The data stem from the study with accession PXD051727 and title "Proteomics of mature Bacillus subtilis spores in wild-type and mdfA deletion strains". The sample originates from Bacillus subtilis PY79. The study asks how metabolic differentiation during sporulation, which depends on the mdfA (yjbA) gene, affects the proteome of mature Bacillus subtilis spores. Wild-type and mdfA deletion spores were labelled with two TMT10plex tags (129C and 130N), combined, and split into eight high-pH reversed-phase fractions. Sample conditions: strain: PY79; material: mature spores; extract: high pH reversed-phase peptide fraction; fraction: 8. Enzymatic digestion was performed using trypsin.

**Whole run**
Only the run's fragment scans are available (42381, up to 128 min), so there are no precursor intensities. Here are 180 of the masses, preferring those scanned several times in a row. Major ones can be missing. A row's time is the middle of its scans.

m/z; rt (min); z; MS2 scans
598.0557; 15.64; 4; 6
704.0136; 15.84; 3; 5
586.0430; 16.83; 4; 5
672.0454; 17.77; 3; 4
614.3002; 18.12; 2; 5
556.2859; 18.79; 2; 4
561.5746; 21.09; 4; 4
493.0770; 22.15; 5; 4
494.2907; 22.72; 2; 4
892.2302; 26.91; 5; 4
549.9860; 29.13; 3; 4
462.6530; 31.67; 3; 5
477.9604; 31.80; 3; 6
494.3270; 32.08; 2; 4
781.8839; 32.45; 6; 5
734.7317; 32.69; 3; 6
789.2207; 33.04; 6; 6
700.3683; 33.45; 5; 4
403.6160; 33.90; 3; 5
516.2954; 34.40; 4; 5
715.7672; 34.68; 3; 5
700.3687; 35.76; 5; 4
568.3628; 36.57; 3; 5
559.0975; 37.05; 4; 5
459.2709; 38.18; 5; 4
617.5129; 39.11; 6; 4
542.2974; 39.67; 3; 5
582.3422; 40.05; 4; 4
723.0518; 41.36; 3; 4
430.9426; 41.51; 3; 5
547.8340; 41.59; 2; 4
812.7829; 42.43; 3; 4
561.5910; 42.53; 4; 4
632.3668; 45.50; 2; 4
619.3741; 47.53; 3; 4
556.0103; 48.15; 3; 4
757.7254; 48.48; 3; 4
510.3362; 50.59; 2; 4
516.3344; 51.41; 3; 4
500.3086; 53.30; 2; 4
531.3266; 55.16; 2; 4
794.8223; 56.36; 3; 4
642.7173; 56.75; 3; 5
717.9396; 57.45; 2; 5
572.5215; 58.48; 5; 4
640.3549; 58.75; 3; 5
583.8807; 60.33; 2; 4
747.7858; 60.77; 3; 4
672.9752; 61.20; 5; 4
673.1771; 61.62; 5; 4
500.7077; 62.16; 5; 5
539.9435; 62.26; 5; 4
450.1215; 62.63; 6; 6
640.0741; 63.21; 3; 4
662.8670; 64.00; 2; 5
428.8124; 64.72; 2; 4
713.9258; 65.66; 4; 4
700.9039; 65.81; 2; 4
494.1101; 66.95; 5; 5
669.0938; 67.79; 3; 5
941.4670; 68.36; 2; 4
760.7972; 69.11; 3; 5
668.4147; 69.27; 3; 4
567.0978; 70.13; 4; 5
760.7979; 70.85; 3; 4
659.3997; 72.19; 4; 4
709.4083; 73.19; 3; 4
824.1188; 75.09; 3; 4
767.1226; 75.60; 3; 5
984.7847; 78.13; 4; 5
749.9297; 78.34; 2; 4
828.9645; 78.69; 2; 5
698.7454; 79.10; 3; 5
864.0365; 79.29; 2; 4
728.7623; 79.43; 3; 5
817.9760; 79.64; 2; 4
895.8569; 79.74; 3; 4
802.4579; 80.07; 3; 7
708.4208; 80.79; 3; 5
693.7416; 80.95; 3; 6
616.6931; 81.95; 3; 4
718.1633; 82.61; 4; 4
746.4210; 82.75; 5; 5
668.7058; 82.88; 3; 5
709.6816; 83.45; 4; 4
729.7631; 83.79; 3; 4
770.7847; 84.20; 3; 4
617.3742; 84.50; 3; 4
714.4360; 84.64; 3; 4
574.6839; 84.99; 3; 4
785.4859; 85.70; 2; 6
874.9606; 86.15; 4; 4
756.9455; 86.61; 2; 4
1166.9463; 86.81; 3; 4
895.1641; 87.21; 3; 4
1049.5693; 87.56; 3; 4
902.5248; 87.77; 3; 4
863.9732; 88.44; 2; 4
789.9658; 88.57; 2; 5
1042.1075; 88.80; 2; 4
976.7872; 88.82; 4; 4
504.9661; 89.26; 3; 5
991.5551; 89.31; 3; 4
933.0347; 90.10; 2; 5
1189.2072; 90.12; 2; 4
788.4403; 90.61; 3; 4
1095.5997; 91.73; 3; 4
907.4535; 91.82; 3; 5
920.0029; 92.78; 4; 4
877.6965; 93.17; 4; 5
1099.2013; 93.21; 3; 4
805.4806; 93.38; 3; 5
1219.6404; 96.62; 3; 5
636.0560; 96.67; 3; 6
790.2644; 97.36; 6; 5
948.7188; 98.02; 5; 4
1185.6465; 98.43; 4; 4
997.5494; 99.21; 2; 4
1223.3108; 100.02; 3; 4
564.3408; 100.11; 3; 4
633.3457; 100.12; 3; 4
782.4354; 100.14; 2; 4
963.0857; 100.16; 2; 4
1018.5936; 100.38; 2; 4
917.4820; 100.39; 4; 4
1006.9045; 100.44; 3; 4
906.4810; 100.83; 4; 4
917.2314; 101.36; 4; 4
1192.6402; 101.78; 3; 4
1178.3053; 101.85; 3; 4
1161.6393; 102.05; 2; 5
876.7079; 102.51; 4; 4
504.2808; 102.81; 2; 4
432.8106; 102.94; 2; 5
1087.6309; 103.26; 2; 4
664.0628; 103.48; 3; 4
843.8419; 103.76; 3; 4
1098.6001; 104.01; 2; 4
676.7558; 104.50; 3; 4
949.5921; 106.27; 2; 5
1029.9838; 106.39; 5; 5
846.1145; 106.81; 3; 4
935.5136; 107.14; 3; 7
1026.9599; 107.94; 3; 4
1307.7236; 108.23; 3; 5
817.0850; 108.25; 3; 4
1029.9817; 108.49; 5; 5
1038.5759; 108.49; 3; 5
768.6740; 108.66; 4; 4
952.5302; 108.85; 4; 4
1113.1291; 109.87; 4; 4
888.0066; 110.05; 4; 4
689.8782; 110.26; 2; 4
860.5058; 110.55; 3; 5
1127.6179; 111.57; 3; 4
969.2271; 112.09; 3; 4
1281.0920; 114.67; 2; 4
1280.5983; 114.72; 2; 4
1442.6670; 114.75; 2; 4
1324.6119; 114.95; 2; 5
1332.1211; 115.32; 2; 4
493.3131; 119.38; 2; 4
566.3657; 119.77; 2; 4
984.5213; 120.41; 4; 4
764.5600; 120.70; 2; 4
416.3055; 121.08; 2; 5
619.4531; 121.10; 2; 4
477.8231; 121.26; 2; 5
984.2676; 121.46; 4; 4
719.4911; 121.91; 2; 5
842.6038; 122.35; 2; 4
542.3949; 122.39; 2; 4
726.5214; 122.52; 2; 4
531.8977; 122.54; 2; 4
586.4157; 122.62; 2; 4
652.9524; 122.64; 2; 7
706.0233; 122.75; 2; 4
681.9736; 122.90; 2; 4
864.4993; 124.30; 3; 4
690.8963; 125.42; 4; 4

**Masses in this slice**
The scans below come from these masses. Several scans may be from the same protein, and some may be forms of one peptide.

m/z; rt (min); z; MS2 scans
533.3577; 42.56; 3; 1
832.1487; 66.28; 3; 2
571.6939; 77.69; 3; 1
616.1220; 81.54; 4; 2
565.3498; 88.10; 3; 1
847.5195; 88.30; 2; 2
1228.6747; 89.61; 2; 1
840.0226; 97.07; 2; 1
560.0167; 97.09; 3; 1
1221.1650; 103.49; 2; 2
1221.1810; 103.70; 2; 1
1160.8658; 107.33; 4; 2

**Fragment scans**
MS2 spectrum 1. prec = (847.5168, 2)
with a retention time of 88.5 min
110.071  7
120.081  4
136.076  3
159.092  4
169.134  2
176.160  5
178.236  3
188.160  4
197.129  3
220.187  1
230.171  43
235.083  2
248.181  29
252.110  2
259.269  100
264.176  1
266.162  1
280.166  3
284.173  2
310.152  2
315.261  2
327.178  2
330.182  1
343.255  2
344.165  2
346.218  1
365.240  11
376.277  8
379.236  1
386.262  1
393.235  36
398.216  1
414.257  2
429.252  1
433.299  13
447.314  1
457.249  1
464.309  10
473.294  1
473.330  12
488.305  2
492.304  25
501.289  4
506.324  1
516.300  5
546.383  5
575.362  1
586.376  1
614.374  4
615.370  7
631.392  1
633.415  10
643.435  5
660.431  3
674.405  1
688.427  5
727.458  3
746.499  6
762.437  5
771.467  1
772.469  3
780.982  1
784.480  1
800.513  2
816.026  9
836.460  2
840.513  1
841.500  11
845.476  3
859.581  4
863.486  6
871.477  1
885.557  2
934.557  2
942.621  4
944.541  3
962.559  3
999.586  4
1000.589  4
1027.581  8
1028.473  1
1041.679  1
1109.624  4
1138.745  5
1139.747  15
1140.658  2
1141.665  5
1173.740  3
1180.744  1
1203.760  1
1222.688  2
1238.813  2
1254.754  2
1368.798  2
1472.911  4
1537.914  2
Ions assigned: 376.277 [y1 +K[TMT6plex]] | 433.299 [y2 +G] | 546.383 [y3 +I] | 633.415 [y4 +S] | 746.499 [y5 +I] | 859.581 [y6 +L] | 393.235 [b1 +[TMT6plex]-Y] | 492.304 [b2 +V] | 688.427 [b4 +PV] | 942.621 [y7-64] | 1138.745 [y9-64] | 771.467 [b5-64] | 365.240 [a1] | 464.309 [a2] | 660.431 [a4] | 344.165 [internal-PVM[Oxidation]] | 457.249 [internal-PVM[Oxidation]L] | 136.076 [Y immonium] | 230.171 [intact tag]
Best match: [TMT6plex]-YVPVM[Oxidation]LISIGK[TMT6plex]
Confidence: likely
Not ruled out: [TMT6plex]-YVPVM[Oxidation]LLSIGK[TMT6plex], long shot
The sequence fits with Ile and with Leu.
Protein: Putative NAD(P)H nitroreductase YodC (yodC, P81102) (or a close relative)

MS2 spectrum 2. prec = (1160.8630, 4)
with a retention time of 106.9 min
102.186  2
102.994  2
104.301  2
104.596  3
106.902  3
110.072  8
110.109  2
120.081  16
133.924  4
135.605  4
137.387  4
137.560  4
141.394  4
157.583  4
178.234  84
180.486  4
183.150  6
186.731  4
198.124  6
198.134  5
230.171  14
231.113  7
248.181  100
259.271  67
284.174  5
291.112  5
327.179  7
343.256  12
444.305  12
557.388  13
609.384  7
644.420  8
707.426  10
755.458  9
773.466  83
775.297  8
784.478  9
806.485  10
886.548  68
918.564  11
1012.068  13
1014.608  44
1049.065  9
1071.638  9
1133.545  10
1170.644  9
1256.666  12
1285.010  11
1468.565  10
Ions assigned: nothing assigned
Best match: unknown

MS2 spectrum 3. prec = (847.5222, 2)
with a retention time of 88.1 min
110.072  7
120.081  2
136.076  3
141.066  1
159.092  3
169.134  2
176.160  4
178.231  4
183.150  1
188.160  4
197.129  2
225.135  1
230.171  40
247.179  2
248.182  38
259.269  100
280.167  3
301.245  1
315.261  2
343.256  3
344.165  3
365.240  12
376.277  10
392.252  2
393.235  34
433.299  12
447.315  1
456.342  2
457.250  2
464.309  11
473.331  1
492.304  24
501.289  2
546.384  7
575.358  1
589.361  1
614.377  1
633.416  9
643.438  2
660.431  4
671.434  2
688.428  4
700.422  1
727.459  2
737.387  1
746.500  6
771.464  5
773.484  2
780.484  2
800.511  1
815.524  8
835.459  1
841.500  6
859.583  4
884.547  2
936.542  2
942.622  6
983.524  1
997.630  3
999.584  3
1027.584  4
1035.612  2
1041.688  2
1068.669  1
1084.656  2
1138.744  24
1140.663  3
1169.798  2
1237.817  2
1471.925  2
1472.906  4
Ions assigned: 376.277 [y1 +K[TMT6plex]] | 433.299 [y2 +G] | 546.384 [y3 +I] | 633.416 [y4 +S] | 746.500 [y5 +I] | 859.583 [y6 +L] | 393.235 [b1 +[TMT6plex]-Y] | 492.304 [b2 +V] | 589.361 [b3 +P] | 688.428 [b4 +V] | 835.459 [b5 +M[Oxidation]] | 942.622 [y7-64] | 1041.688 [y8-64] | 1138.744 [y9-64] | 1237.817 [y10-64] | 771.464 [b5-64] | 884.547 [b6-64] | 997.630 [b7-64] | 365.240 [a1] | 464.309 [a2] | 660.431 [a4] | 815.524 [p-64^2] | 344.165 [internal-PVM[Oxidation]] | 457.250 [internal-PVM[Oxidation]L] | 136.076 [Y immonium] | 230.171 [intact tag]
Best match: [TMT6plex]-YVPVM[Oxidation]LISIGK[TMT6plex]
Confidence: likely
Not ruled out: [TMT6plex]-YVPVM[Oxidation]LLSIGK[TMT6plex], long shot
The sequence fits with Ile and with Leu.
Protein: Putative NAD(P)H nitroreductase YodC (yodC, P81102) (or a close relative)

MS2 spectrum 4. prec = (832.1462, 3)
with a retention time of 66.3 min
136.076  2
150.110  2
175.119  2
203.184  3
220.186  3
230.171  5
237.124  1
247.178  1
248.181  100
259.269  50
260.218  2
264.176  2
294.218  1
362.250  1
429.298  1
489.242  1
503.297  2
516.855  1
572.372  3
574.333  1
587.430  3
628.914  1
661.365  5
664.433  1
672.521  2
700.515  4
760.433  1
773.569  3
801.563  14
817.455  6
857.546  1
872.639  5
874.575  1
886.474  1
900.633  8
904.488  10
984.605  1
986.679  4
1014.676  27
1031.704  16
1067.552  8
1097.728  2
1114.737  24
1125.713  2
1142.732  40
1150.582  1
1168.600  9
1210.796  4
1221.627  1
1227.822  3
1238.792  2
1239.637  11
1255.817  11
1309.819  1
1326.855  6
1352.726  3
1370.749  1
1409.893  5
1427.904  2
Ions assigned: 175.119 [y1 +R] | 503.297 [y5] | 574.333 [y6 +A] | 661.365 [y7 +S] | 760.433 [y8 +V] | 817.455 [y9 +G] | 904.488 [y10 +S] | 1067.552 [y11 +Y] | 1168.600 [y12 +T] | 1239.637 [y13 +A] | 1352.726 [y14 +L] | 587.430 [b1 +[TMT6plex]-K[TMT6plex]] | 294.218 [b1^2] | 700.515 [b2 +L] | 801.563 [b3 +T] | 900.633 [b4 +V] | 1014.676 [b5 +N] | 1142.732 [b6 +Q] | 1255.817 [b7 +L] | 1326.855 [b8 +A] | 1427.904 [b9 +T] | 886.474 [y10-18] | 1150.582 [y12-18] | 1221.627 [y13-18] | 1125.713 [b6-17] | 1238.792 [b7-17] | 1309.819 [b8-17] | 1409.893 [b9-18] | 672.521 [a2] | 773.569 [a3] | 872.639 [a4] | 986.679 [a5] | 1114.737 [a6] | 1227.822 [a7] | 136.076 [Y immonium] | 230.171 [intact tag]
Best match: [TMT6plex]-K[TMT6plex]LTVNQLATYSGVSAAGISR
Confidence: very likely
Protein: HTH-type transcriptional repressor RghR (rghR, O32236)

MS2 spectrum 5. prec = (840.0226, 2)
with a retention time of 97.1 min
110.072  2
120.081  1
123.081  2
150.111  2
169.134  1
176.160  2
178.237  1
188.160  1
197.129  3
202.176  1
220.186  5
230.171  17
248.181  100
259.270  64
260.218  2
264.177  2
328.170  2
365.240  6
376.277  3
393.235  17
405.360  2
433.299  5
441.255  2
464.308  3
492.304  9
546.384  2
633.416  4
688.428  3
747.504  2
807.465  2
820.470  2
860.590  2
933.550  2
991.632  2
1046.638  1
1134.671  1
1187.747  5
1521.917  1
Ions assigned: 376.277 [y1 +K[TMT6plex]] | 433.299 [y2 +G] | 546.384 [y3 +I] | 633.416 [y4 +S] | 393.235 [b1 +[TMT6plex]-Y] | 492.304 [b2 +V] | 688.428 [b4 +PV] | 365.240 [a1] | 464.308 [a2] | 230.171 [intact tag]
Best match: [TMT6plex]-YVPVMLISIGK[TMT6plex] with an M+1 precursor
Confidence: very likely
Not ruled out: [TMT6plex]-YVPVMLLSIGK[TMT6plex] with an M+1 precursor, long shot
The sequence fits with Ile and with Leu.
Protein: Putative NAD(P)H nitroreductase YodC (yodC, P81102) (or a close relative)

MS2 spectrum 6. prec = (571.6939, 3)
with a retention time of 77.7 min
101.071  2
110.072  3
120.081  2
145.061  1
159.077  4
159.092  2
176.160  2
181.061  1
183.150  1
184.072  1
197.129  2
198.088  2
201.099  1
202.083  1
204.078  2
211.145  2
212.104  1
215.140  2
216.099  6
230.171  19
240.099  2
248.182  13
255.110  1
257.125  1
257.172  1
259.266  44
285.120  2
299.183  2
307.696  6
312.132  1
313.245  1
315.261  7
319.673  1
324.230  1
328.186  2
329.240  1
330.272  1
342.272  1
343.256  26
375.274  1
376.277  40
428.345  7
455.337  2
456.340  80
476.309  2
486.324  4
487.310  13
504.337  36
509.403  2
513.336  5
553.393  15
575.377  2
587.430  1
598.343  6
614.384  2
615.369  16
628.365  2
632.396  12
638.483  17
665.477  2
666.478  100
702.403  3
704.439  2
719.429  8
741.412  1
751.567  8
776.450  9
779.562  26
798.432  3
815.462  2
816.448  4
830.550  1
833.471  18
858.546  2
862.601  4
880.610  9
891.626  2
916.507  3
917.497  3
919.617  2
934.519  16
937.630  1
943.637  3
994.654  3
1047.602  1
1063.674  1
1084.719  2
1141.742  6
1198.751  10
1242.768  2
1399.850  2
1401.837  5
Ions assigned: 376.277 [y1 +K[TMT6plex]] | 504.337 [y2 +Q] | 632.396 [y3 +Q] | 719.429 [y4 +S] | 776.450 [y5 +G] | 833.471 [y6 +G] | 934.519 [y7 +T] | 1047.602 [y8 +I] | 343.256 [b1 +[TMT6plex]-L] | 456.340 [b2 +I] | 553.393 [b3 +P] | 666.478 [b4 +L] | 779.562 [b5 +I] | 880.610 [b6 +T] | 937.630 [b7 +G] | 994.654 [b8 +G] | 486.324 [y2-18] | 487.310 [y2-17] | 614.384 [y3-18] | 615.369 [y3-17] | 702.403 [y4-17] | 815.462 [y6-18] | 816.448 [y6-17] | 916.507 [y7-18] | 917.497 [y7-17] | 862.601 [b6-18] | 919.617 [b7-18] | 1063.674 [b9-18] | 315.261 [a1] | 428.345 [a2] | 638.483 [a4] | 751.567 [a5] | 145.061 [internal-GS] | 159.077 [internal-TG] | 183.150 [internal-IP-28] | 184.072 [internal-GGS-18] | 197.129 [internal-IT-18] | 198.088 [internal-SQ-18] | 202.083 [internal-GGS] | 211.145 [internal-IP] | 215.140 [internal-IT] | 216.099 [internal-SQ] | 257.125 [internal-QQ] | 324.230 [internal-IPL] | 101.071 [Q immonium] | 230.171 [intact tag]
Best match: [TMT6plex]-LIPLITGGSQQK[TMT6plex]
Confidence: near certain
Protein: Putative cysteine desulfurase IscS 2 (iscS2, O34874)

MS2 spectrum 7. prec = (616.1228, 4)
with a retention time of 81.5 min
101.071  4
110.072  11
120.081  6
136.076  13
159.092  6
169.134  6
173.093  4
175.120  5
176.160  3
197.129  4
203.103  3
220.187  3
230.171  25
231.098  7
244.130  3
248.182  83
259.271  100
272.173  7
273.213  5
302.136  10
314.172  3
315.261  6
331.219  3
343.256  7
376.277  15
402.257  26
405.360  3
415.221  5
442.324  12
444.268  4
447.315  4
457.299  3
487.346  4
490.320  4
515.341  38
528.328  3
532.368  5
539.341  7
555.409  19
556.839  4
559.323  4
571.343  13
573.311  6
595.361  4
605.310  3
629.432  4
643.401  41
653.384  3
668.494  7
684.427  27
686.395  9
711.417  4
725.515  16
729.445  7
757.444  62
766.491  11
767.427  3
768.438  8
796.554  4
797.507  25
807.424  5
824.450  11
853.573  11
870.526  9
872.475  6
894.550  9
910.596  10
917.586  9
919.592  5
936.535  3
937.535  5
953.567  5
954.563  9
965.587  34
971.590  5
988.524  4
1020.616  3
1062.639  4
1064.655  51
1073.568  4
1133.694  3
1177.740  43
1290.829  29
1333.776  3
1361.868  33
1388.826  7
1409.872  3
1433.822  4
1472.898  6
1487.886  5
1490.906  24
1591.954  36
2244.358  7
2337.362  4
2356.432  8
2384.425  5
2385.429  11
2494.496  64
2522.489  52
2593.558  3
Ions assigned: 175.120 [y1 +R] | 272.173 [y2 +P] | 629.432 [y3 +K[TMT6plex]] | 766.491 [y4 +H] | 894.550 [y5 +Q] | 965.587 [y6 +A] | 1064.655 [y7 +V] | 1177.740 [y8 +I] | 1290.829 [y9 +L] | 1361.868 [y10 +A] | 1490.906 [y11 +E] | 1591.954 [y12 +T] | 331.219 [b1 +[TMT6plex]-T] | 402.257 [b2 +A] | 515.341 [b3 +L] | 643.401 [b4 +Q] | 757.444 [b5 +N] | 870.526 [b6 +I] | 1472.898 [y11-18] | 953.567 [b7-18] | 487.346 [a3] | 729.445 [a5] | 302.136 [internal-TEA] | 314.172 [internal-EAL] | 415.221 [internal-ITEA] | 101.071 [Q immonium] | 110.072 [H immonium] | 230.171 [intact tag]
Best match: [TMT6plex]-TALQNITEALIVAQHK[TMT6plex]PR
Confidence: near certain
Protein: Probable amino-acid import ATP-binding protein YxeO (yxeO, P54954)

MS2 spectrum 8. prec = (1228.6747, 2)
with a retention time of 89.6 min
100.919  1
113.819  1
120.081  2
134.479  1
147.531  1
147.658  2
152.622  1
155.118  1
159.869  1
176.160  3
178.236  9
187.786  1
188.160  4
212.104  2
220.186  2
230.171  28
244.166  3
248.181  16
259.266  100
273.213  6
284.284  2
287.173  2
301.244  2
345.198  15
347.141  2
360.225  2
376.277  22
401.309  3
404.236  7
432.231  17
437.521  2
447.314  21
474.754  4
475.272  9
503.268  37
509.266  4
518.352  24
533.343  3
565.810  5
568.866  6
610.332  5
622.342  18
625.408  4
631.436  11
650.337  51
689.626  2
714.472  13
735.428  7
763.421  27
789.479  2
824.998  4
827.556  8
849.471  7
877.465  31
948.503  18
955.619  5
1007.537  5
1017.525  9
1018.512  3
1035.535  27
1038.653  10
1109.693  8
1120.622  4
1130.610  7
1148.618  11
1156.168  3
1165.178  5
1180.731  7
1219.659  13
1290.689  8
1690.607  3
Ions assigned: 376.277 [y1 +K[TMT6plex]] | 447.314 [y2 +A] | 518.352 [y3 +A] | 631.436 [y4 +I] | 345.198 [b1 +[TMT6plex]-D] | 432.231 [b2 +S] | 503.268 [b3 +A] | 650.337 [b4 +F] | 763.421 [b5 +L] | 877.465 [b6 +N] | 948.503 [b7 +A] | 1035.535 [b8 +S] | 1148.618 [b9 +L] | 1219.659 [b10 +A] | 1290.689 [b11 +A] | 714.472 [y5-64] | 827.556 [y6-64] | 955.619 [y7-64] | 1017.525 [b8-18] | 1018.512 [b8-17] | 1130.610 [b9-18] | 404.236 [a2] | 475.272 [a3] | 622.342 [a4] | 735.428 [a5] | 849.471 [a6] | 1007.537 [a8] | 1120.622 [a9] | 347.141 [internal-AM[Oxidation]Q] | 120.081 [F immonium] | 230.171 [intact tag]
Best match: [TMT6plex]-DSAFLNASLAAM[Oxidation]QLM[Oxidation]IAAK[TMT6plex]
Confidence: very likely
Protein: Putative NAD(P)H nitroreductase YodC (yodC, P81102)

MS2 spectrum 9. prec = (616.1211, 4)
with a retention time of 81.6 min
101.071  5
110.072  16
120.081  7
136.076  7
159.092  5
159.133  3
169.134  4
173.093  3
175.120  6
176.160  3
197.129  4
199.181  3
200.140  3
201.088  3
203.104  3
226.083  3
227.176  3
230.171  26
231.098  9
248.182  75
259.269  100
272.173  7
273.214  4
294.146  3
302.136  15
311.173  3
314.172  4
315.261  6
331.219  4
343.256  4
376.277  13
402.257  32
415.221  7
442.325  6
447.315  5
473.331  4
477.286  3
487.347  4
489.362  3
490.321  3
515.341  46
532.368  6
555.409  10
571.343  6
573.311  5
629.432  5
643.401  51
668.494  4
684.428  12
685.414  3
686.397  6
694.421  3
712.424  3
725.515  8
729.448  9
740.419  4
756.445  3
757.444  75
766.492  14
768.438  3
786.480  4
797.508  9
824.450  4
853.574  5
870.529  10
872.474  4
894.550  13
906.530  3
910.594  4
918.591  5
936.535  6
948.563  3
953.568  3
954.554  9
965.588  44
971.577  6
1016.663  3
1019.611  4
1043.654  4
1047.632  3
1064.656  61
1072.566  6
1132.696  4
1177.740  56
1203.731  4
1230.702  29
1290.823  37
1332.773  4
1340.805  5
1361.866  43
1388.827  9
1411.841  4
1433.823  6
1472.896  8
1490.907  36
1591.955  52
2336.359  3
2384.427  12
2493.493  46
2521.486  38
Same precursor as scan 7 and at about the same time. Recurring here: that scan's y5, y6, y7, y8, y9, y10, y11 and y12.
Ions assigned: 175.120 [y1 +R] | 272.173 [y2 +P] | 629.432 [y3 +K[TMT6plex]] | 766.492 [y4 +H] | 894.550 [y5 +Q] | 965.588 [y6 +A] | 1064.656 [y7 +V] | 1177.740 [y8 +I] | 1290.823 [y9 +L] | 1361.866 [y10 +A] | 1490.907 [y11 +E] | 1591.955 [y12 +T] | 331.219 [b1 +[TMT6plex]-T] | 402.257 [b2 +A] | 515.341 [b3 +L] | 643.401 [b4 +Q] | 757.444 [b5 +N] | 870.529 [b6 +I] | 971.577 [b7 +T] | 948.563 [y6-17] | 1047.632 [y7-17] | 1472.896 [y11-18] | 740.419 [b5-17] | 953.568 [b7-18] | 954.554 [b7-17] | 487.347 [a3] | 729.448 [a5] | 173.093 [internal-EA-28] | 199.181 [internal-LI-28] | 201.088 [internal-EA] | 203.104 [internal-TE-28] | 227.176 [internal-LI] | 231.098 [internal-TE] | 302.136 [internal-TEA] | 314.172 [internal-EAL] | 415.221 [internal-ITEA] | 694.421 [internal-AQHK[TMT6plex]] | 101.071 [Q immonium] | 110.072 [H immonium] | 230.171 [intact tag]
Best match: [TMT6plex]-TALQNITEALIVAQHK[TMT6plex]PR
Confidence: near certain
Protein: Probable amino-acid import ATP-binding protein YxeO (yxeO, P54954)

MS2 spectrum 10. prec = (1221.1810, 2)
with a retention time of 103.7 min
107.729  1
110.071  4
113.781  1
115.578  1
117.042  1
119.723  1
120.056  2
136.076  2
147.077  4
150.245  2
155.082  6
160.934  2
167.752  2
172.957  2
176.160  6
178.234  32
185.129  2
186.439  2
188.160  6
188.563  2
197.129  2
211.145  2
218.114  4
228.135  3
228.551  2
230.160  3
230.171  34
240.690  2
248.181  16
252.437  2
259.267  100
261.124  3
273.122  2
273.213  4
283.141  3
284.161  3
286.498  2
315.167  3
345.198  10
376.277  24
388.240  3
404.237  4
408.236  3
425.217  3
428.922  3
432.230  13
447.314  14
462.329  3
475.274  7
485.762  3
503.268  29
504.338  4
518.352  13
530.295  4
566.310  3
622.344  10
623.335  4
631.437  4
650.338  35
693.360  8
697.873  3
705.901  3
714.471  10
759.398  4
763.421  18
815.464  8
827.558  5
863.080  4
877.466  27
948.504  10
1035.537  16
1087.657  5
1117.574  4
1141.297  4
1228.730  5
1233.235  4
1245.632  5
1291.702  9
Ions assigned: 376.277 [y1 +K[TMT6plex]] | 447.314 [y2 +A] | 518.352 [y3 +A] | 631.437 [y4 +I] | 345.198 [b1 +[TMT6plex]-D] | 432.230 [b2 +S] | 503.268 [b3 +A] | 650.338 [b4 +F] | 763.421 [b5 +L] | 877.466 [b6 +N] | 948.504 [b7 +A] | 1035.537 [b8 +S] | 1228.730 [y10-64] | 404.237 [a2] | 475.274 [a3] | 622.344 [a4] | 273.122 [internal-NAS] | 230.171 [intact tag]
Best match: [TMT6plex]-DSAFLNASLAAM[Oxidation]QLMIAAK[TMT6plex] with an M+1 precursor
Confidence: toss-up
Not ruled out: [TMT6plex]-DSAFLNASLAAMQLM[Oxidation]IAAK[TMT6plex] with an M+1 precursor, long shot
Too few site-determining ions to place the modification firmly.
Protein: Putative NAD(P)H nitroreductase YodC (yodC, P81102)

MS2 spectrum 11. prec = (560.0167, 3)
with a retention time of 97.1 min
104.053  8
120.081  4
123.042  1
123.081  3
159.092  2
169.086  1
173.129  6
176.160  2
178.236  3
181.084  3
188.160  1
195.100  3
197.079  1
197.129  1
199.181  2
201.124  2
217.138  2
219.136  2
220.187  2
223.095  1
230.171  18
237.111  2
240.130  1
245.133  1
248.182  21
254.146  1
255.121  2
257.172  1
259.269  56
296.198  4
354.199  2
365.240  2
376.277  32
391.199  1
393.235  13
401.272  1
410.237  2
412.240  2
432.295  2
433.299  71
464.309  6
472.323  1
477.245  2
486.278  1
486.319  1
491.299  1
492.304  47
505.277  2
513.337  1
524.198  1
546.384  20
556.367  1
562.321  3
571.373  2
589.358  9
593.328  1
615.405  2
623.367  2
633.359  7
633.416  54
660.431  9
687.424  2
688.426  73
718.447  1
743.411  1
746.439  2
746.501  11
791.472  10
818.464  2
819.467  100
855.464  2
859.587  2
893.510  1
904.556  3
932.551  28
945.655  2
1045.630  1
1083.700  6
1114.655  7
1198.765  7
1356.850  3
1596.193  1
Ions assigned: 376.277 [y1 +K[TMT6plex]] | 433.299 [y2 +G] | 546.384 [y3 +I] | 633.416 [y4 +S] | 746.501 [y5 +I] | 859.587 [y6 +L] | 393.235 [b1 +[TMT6plex]-Y] | 492.304 [b2 +V] | 589.358 [b3 +P] | 688.426 [b4 +V] | 819.467 [b5 +M] | 932.551 [b6 +L] | 1045.630 [b7 +I] | 615.405 [y4-18] | 1114.655 [b8-18] | 365.240 [a1] | 464.309 [a2] | 660.431 [a4] | 791.472 [a5] | 904.556 [a6] | 173.129 [internal-IS-28] | 197.129 [internal-VP] | 201.124 [internal-IS] | 217.138 [internal-ML-28] | 245.133 [internal-ML] | 296.198 [internal-VPV] | 104.053 [M immonium] | 230.171 [intact tag]
Best match: [TMT6plex]-YVPVMLISIGK[TMT6plex]
Confidence: likely
Not ruled out: [TMT6plex]-YVPVMLLSIGK[TMT6plex], long shot
The sequence fits with Ile and with Leu.
Protein: Putative NAD(P)H nitroreductase YodC (yodC, P81102) (or a close relative)

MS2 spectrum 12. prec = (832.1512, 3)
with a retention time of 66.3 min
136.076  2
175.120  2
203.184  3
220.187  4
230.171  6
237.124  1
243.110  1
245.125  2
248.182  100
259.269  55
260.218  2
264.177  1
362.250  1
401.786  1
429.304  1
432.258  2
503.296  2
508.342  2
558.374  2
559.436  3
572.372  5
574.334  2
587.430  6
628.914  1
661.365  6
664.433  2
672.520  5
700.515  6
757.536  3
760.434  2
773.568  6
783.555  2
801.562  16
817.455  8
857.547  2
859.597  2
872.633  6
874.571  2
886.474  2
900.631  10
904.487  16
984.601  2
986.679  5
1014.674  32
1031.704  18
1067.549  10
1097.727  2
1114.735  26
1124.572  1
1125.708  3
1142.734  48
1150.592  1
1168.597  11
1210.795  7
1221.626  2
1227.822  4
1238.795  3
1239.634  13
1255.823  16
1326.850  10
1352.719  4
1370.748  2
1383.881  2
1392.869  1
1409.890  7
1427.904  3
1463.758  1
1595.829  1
The same precursor as scan 4 and at about the same time. Shared peaks include scan 4's y7, y8, y9, y10, y11, y12, y13 and y14.
Ions assigned: 175.120 [y1 +R] | 432.258 [y4 +GIS] | 503.296 [y5 +A] | 574.334 [y6 +A] | 661.365 [y7 +S] | 760.434 [y8 +V] | 817.455 [y9 +G] | 904.487 [y10 +S] | 1067.549 [y11 +Y] | 1168.597 [y12 +T] | 1239.634 [y13 +A] | 1352.719 [y14 +L] | 587.430 [b1 +[TMT6plex]-K[TMT6plex]] | 700.515 [b2 +L] | 801.562 [b3 +T] | 900.631 [b4 +V] | 1014.674 [b5 +N] | 1142.734 [b6 +Q] | 1255.823 [b7 +L] | 1326.850 [b8 +A] | 1427.904 [b9 +T] | 245.125 [y2-17] | 886.474 [y10-18] | 1150.592 [y12-18] | 1221.626 [y13-18] | 1463.758 [y15-17] | 783.555 [b3-18] | 1125.708 [b6-17] | 1238.795 [b7-17] | 1409.890 [b9-18] | 559.436 [a1] | 672.520 [a2] | 773.568 [a3] | 872.633 [a4] | 986.679 [a5] | 1114.735 [a6] | 1227.822 [a7] | 243.110 [internal-NQ] | 136.076 [Y immonium] | 230.171 [intact tag]
Best match: [TMT6plex]-K[TMT6plex]LTVNQLATYSGVSAAGISR
Confidence: near certain
Protein: HTH-type transcriptional repressor RghR (rghR, O32236)

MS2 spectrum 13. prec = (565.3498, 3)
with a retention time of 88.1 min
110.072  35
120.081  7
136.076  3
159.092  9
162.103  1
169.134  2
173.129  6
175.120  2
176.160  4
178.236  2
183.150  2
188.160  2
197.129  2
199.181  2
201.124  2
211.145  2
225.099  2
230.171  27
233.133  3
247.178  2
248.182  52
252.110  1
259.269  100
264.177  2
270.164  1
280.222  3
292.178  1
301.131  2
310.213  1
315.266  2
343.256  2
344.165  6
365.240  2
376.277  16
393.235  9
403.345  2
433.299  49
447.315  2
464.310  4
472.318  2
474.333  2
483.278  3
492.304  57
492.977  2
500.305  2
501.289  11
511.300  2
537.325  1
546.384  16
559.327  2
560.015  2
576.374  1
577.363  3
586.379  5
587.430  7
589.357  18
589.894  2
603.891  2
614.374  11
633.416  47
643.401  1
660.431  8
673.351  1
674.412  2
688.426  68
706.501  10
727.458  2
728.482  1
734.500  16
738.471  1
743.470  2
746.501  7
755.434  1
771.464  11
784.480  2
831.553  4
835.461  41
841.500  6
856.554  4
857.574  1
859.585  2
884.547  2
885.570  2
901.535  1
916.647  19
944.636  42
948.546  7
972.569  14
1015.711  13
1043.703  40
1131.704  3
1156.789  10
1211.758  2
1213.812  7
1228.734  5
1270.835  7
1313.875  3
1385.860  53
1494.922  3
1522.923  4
Ions assigned: 376.277 [y1 +K[TMT6plex]] | 433.299 [y2 +G] | 546.384 [y3 +I] | 633.416 [y4 +S] | 746.501 [y5 +I] | 859.585 [y6 +L] | 393.235 [b1 +[TMT6plex]-Y] | 492.304 [b2 +V] | 589.357 [b3 +P] | 688.426 [b4 +V] | 835.461 [b5 +M[Oxidation]] | 948.546 [b6 +L] | 771.464 [b5-64] | 884.547 [b6-64] | 365.240 [a1] | 464.310 [a2] | 660.431 [a4] | 344.165 [internal-PVM[Oxidation]] | 136.076 [Y immonium] | 230.171 [intact tag]
Best match: [TMT6plex]-YVPVM[Oxidation]LISIGK[TMT6plex]
Confidence: likely
Not ruled out: [TMT6plex]-YVPVM[Oxidation]LLSIGK[TMT6plex], long shot
The sequence fits with Ile and with Leu.
Protein: Putative NAD(P)H nitroreductase YodC (yodC, P81102) (or a close relative)

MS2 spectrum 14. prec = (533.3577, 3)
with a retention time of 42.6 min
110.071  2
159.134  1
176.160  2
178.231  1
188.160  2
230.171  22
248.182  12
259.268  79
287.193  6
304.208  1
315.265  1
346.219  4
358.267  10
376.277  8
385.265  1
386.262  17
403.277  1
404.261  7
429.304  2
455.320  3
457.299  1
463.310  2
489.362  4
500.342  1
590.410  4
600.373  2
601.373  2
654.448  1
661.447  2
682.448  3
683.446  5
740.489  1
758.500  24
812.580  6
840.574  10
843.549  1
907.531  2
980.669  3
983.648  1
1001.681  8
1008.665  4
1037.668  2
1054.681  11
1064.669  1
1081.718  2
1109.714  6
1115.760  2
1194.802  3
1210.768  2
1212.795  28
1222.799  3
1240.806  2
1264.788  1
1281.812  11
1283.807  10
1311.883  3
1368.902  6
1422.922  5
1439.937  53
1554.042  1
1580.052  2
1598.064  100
Ions assigned: 376.277 [y1 +K[TMT6plex]] | 489.362 [y2 +I] | 590.410 [y3 +T] | 661.447 [y4 +A] | 758.500 [y5 +P] | 1115.760 [y6 +K[TMT6plex]] | 1311.883 [y8 +VP] | 287.193 [b1 +[TMT6plex]-G] | 386.262 [b2 +V] | 840.574 [b4 +PK[TMT6plex]] | 1008.665 [b6 +PA] | 1109.714 [b7 +T] | 1222.799 [b8 +I] | 740.489 [y5-18] | 1194.802 [y7-18] | 358.267 [a2] | 455.320 [a3] | 812.580 [a4] | 980.669 [a6] | 1081.718 [a7] | 1598.064 [p] | 230.171 [intact tag]
Best match: [TMT6plex]-GVPK[TMT6plex]PATIK[TMT6plex]
Confidence: near certain
Protein: HTH-type transcriptional repressor RghR (rghR, O32236)

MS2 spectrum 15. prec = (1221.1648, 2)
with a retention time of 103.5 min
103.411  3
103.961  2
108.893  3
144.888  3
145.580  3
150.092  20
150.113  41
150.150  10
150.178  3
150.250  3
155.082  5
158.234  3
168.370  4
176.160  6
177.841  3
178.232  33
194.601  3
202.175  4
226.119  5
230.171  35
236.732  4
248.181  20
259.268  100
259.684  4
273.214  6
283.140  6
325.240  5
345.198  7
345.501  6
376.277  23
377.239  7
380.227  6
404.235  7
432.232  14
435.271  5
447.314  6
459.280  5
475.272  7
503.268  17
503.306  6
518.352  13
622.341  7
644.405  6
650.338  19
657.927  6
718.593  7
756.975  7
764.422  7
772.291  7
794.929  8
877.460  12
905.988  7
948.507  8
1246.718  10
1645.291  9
Ions assigned: 376.277 [y1 +K[TMT6plex]] | 447.314 [y2 +A] | 518.352 [y3 +A] | 345.198 [b1 +[TMT6plex]-D] | 432.232 [b2 +S] | 503.268 [b3 +A] | 650.338 [b4 +F] | 877.460 [b6 +LN] | 948.507 [b7 +A] | 404.235 [a2] | 475.272 [a3] | 622.341 [a4] | 230.171 [intact tag]
Best match: [TMT6plex]-DSAFLNASLAAM[Oxidation]QLMIAAK[TMT6plex] with an M+1 precursor
Confidence: toss-up
Not ruled out: [TMT6plex]-DSAFLNASLAAM[Oxidation]Q[Deamidated]LMIAAK[TMT6plex], long shot; [TMT6plex]-DSAFLNASLAAMQLM[Oxidation]IAAK[TMT6plex] with an M+1 precursor, long shot
Protein: Putative NAD(P)H nitroreductase YodC (yodC, P81102)

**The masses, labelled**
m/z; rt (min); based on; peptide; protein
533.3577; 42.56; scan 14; [TMT6plex]-GVPK[TMT6plex]PATIK[TMT6plex]; rghR
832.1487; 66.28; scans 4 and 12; [TMT6plex]-K[TMT6plex]LTVNQLATYSGVSAAGISR; rghR
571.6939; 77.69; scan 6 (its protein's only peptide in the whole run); [TMT6plex]-LIPLITGGSQQK[TMT6plex]; iscS2 (rests on one peptide)
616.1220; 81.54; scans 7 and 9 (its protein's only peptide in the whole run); [TMT6plex]-TALQNITEALIVAQHK[TMT6plex]PR; yxeO (rests on one peptide)
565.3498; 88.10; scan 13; [TMT6plex]-YVPVM[Oxidation]LISIGK[TMT6plex] (I or L uncertain); yodC (or a close relative)
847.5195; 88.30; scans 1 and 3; [TMT6plex]-YVPVM[Oxidation]LISIGK[TMT6plex] (I or L uncertain); yodC (or a close relative)
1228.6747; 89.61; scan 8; [TMT6plex]-DSAFLNASLAAM[Oxidation]QLM[Oxidation]IAAK[TMT6plex]; yodC
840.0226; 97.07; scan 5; [TMT6plex]-YVPVMLISIGK[TMT6plex] with an M+1 precursor; yodC (or a close relative)
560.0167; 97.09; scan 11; [TMT6plex]-YVPVMLISIGK[TMT6plex] (I or L uncertain); yodC (or a close relative)
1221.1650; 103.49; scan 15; [TMT6plex]-DSAFLNASLAAM[Oxidation]QLMIAAK[TMT6plex] with an M+1 precursor (modification uncertain); yodC
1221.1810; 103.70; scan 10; [TMT6plex]-DSAFLNASLAAM[Oxidation]QLMIAAK[TMT6plex] with an M+1 precursor (site uncertain); yodC
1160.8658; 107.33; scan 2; unknown; -

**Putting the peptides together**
- Scans 1, 3, 5, 8, 10, 11, 13 and 15: 2 peptides of Putative NAD(P)H nitroreductase YodC (yodC, P81102). These scans cover residues 127-145 and 172-182 of its 202 residues. 1 of the peptides could also come from a close relative.
- Scans 4, 12 and 14: 2 peptides of HTH-type transcriptional repressor RghR (rghR, O32236). These scans cover residues 16-35 and 42-50 of its 135 residues.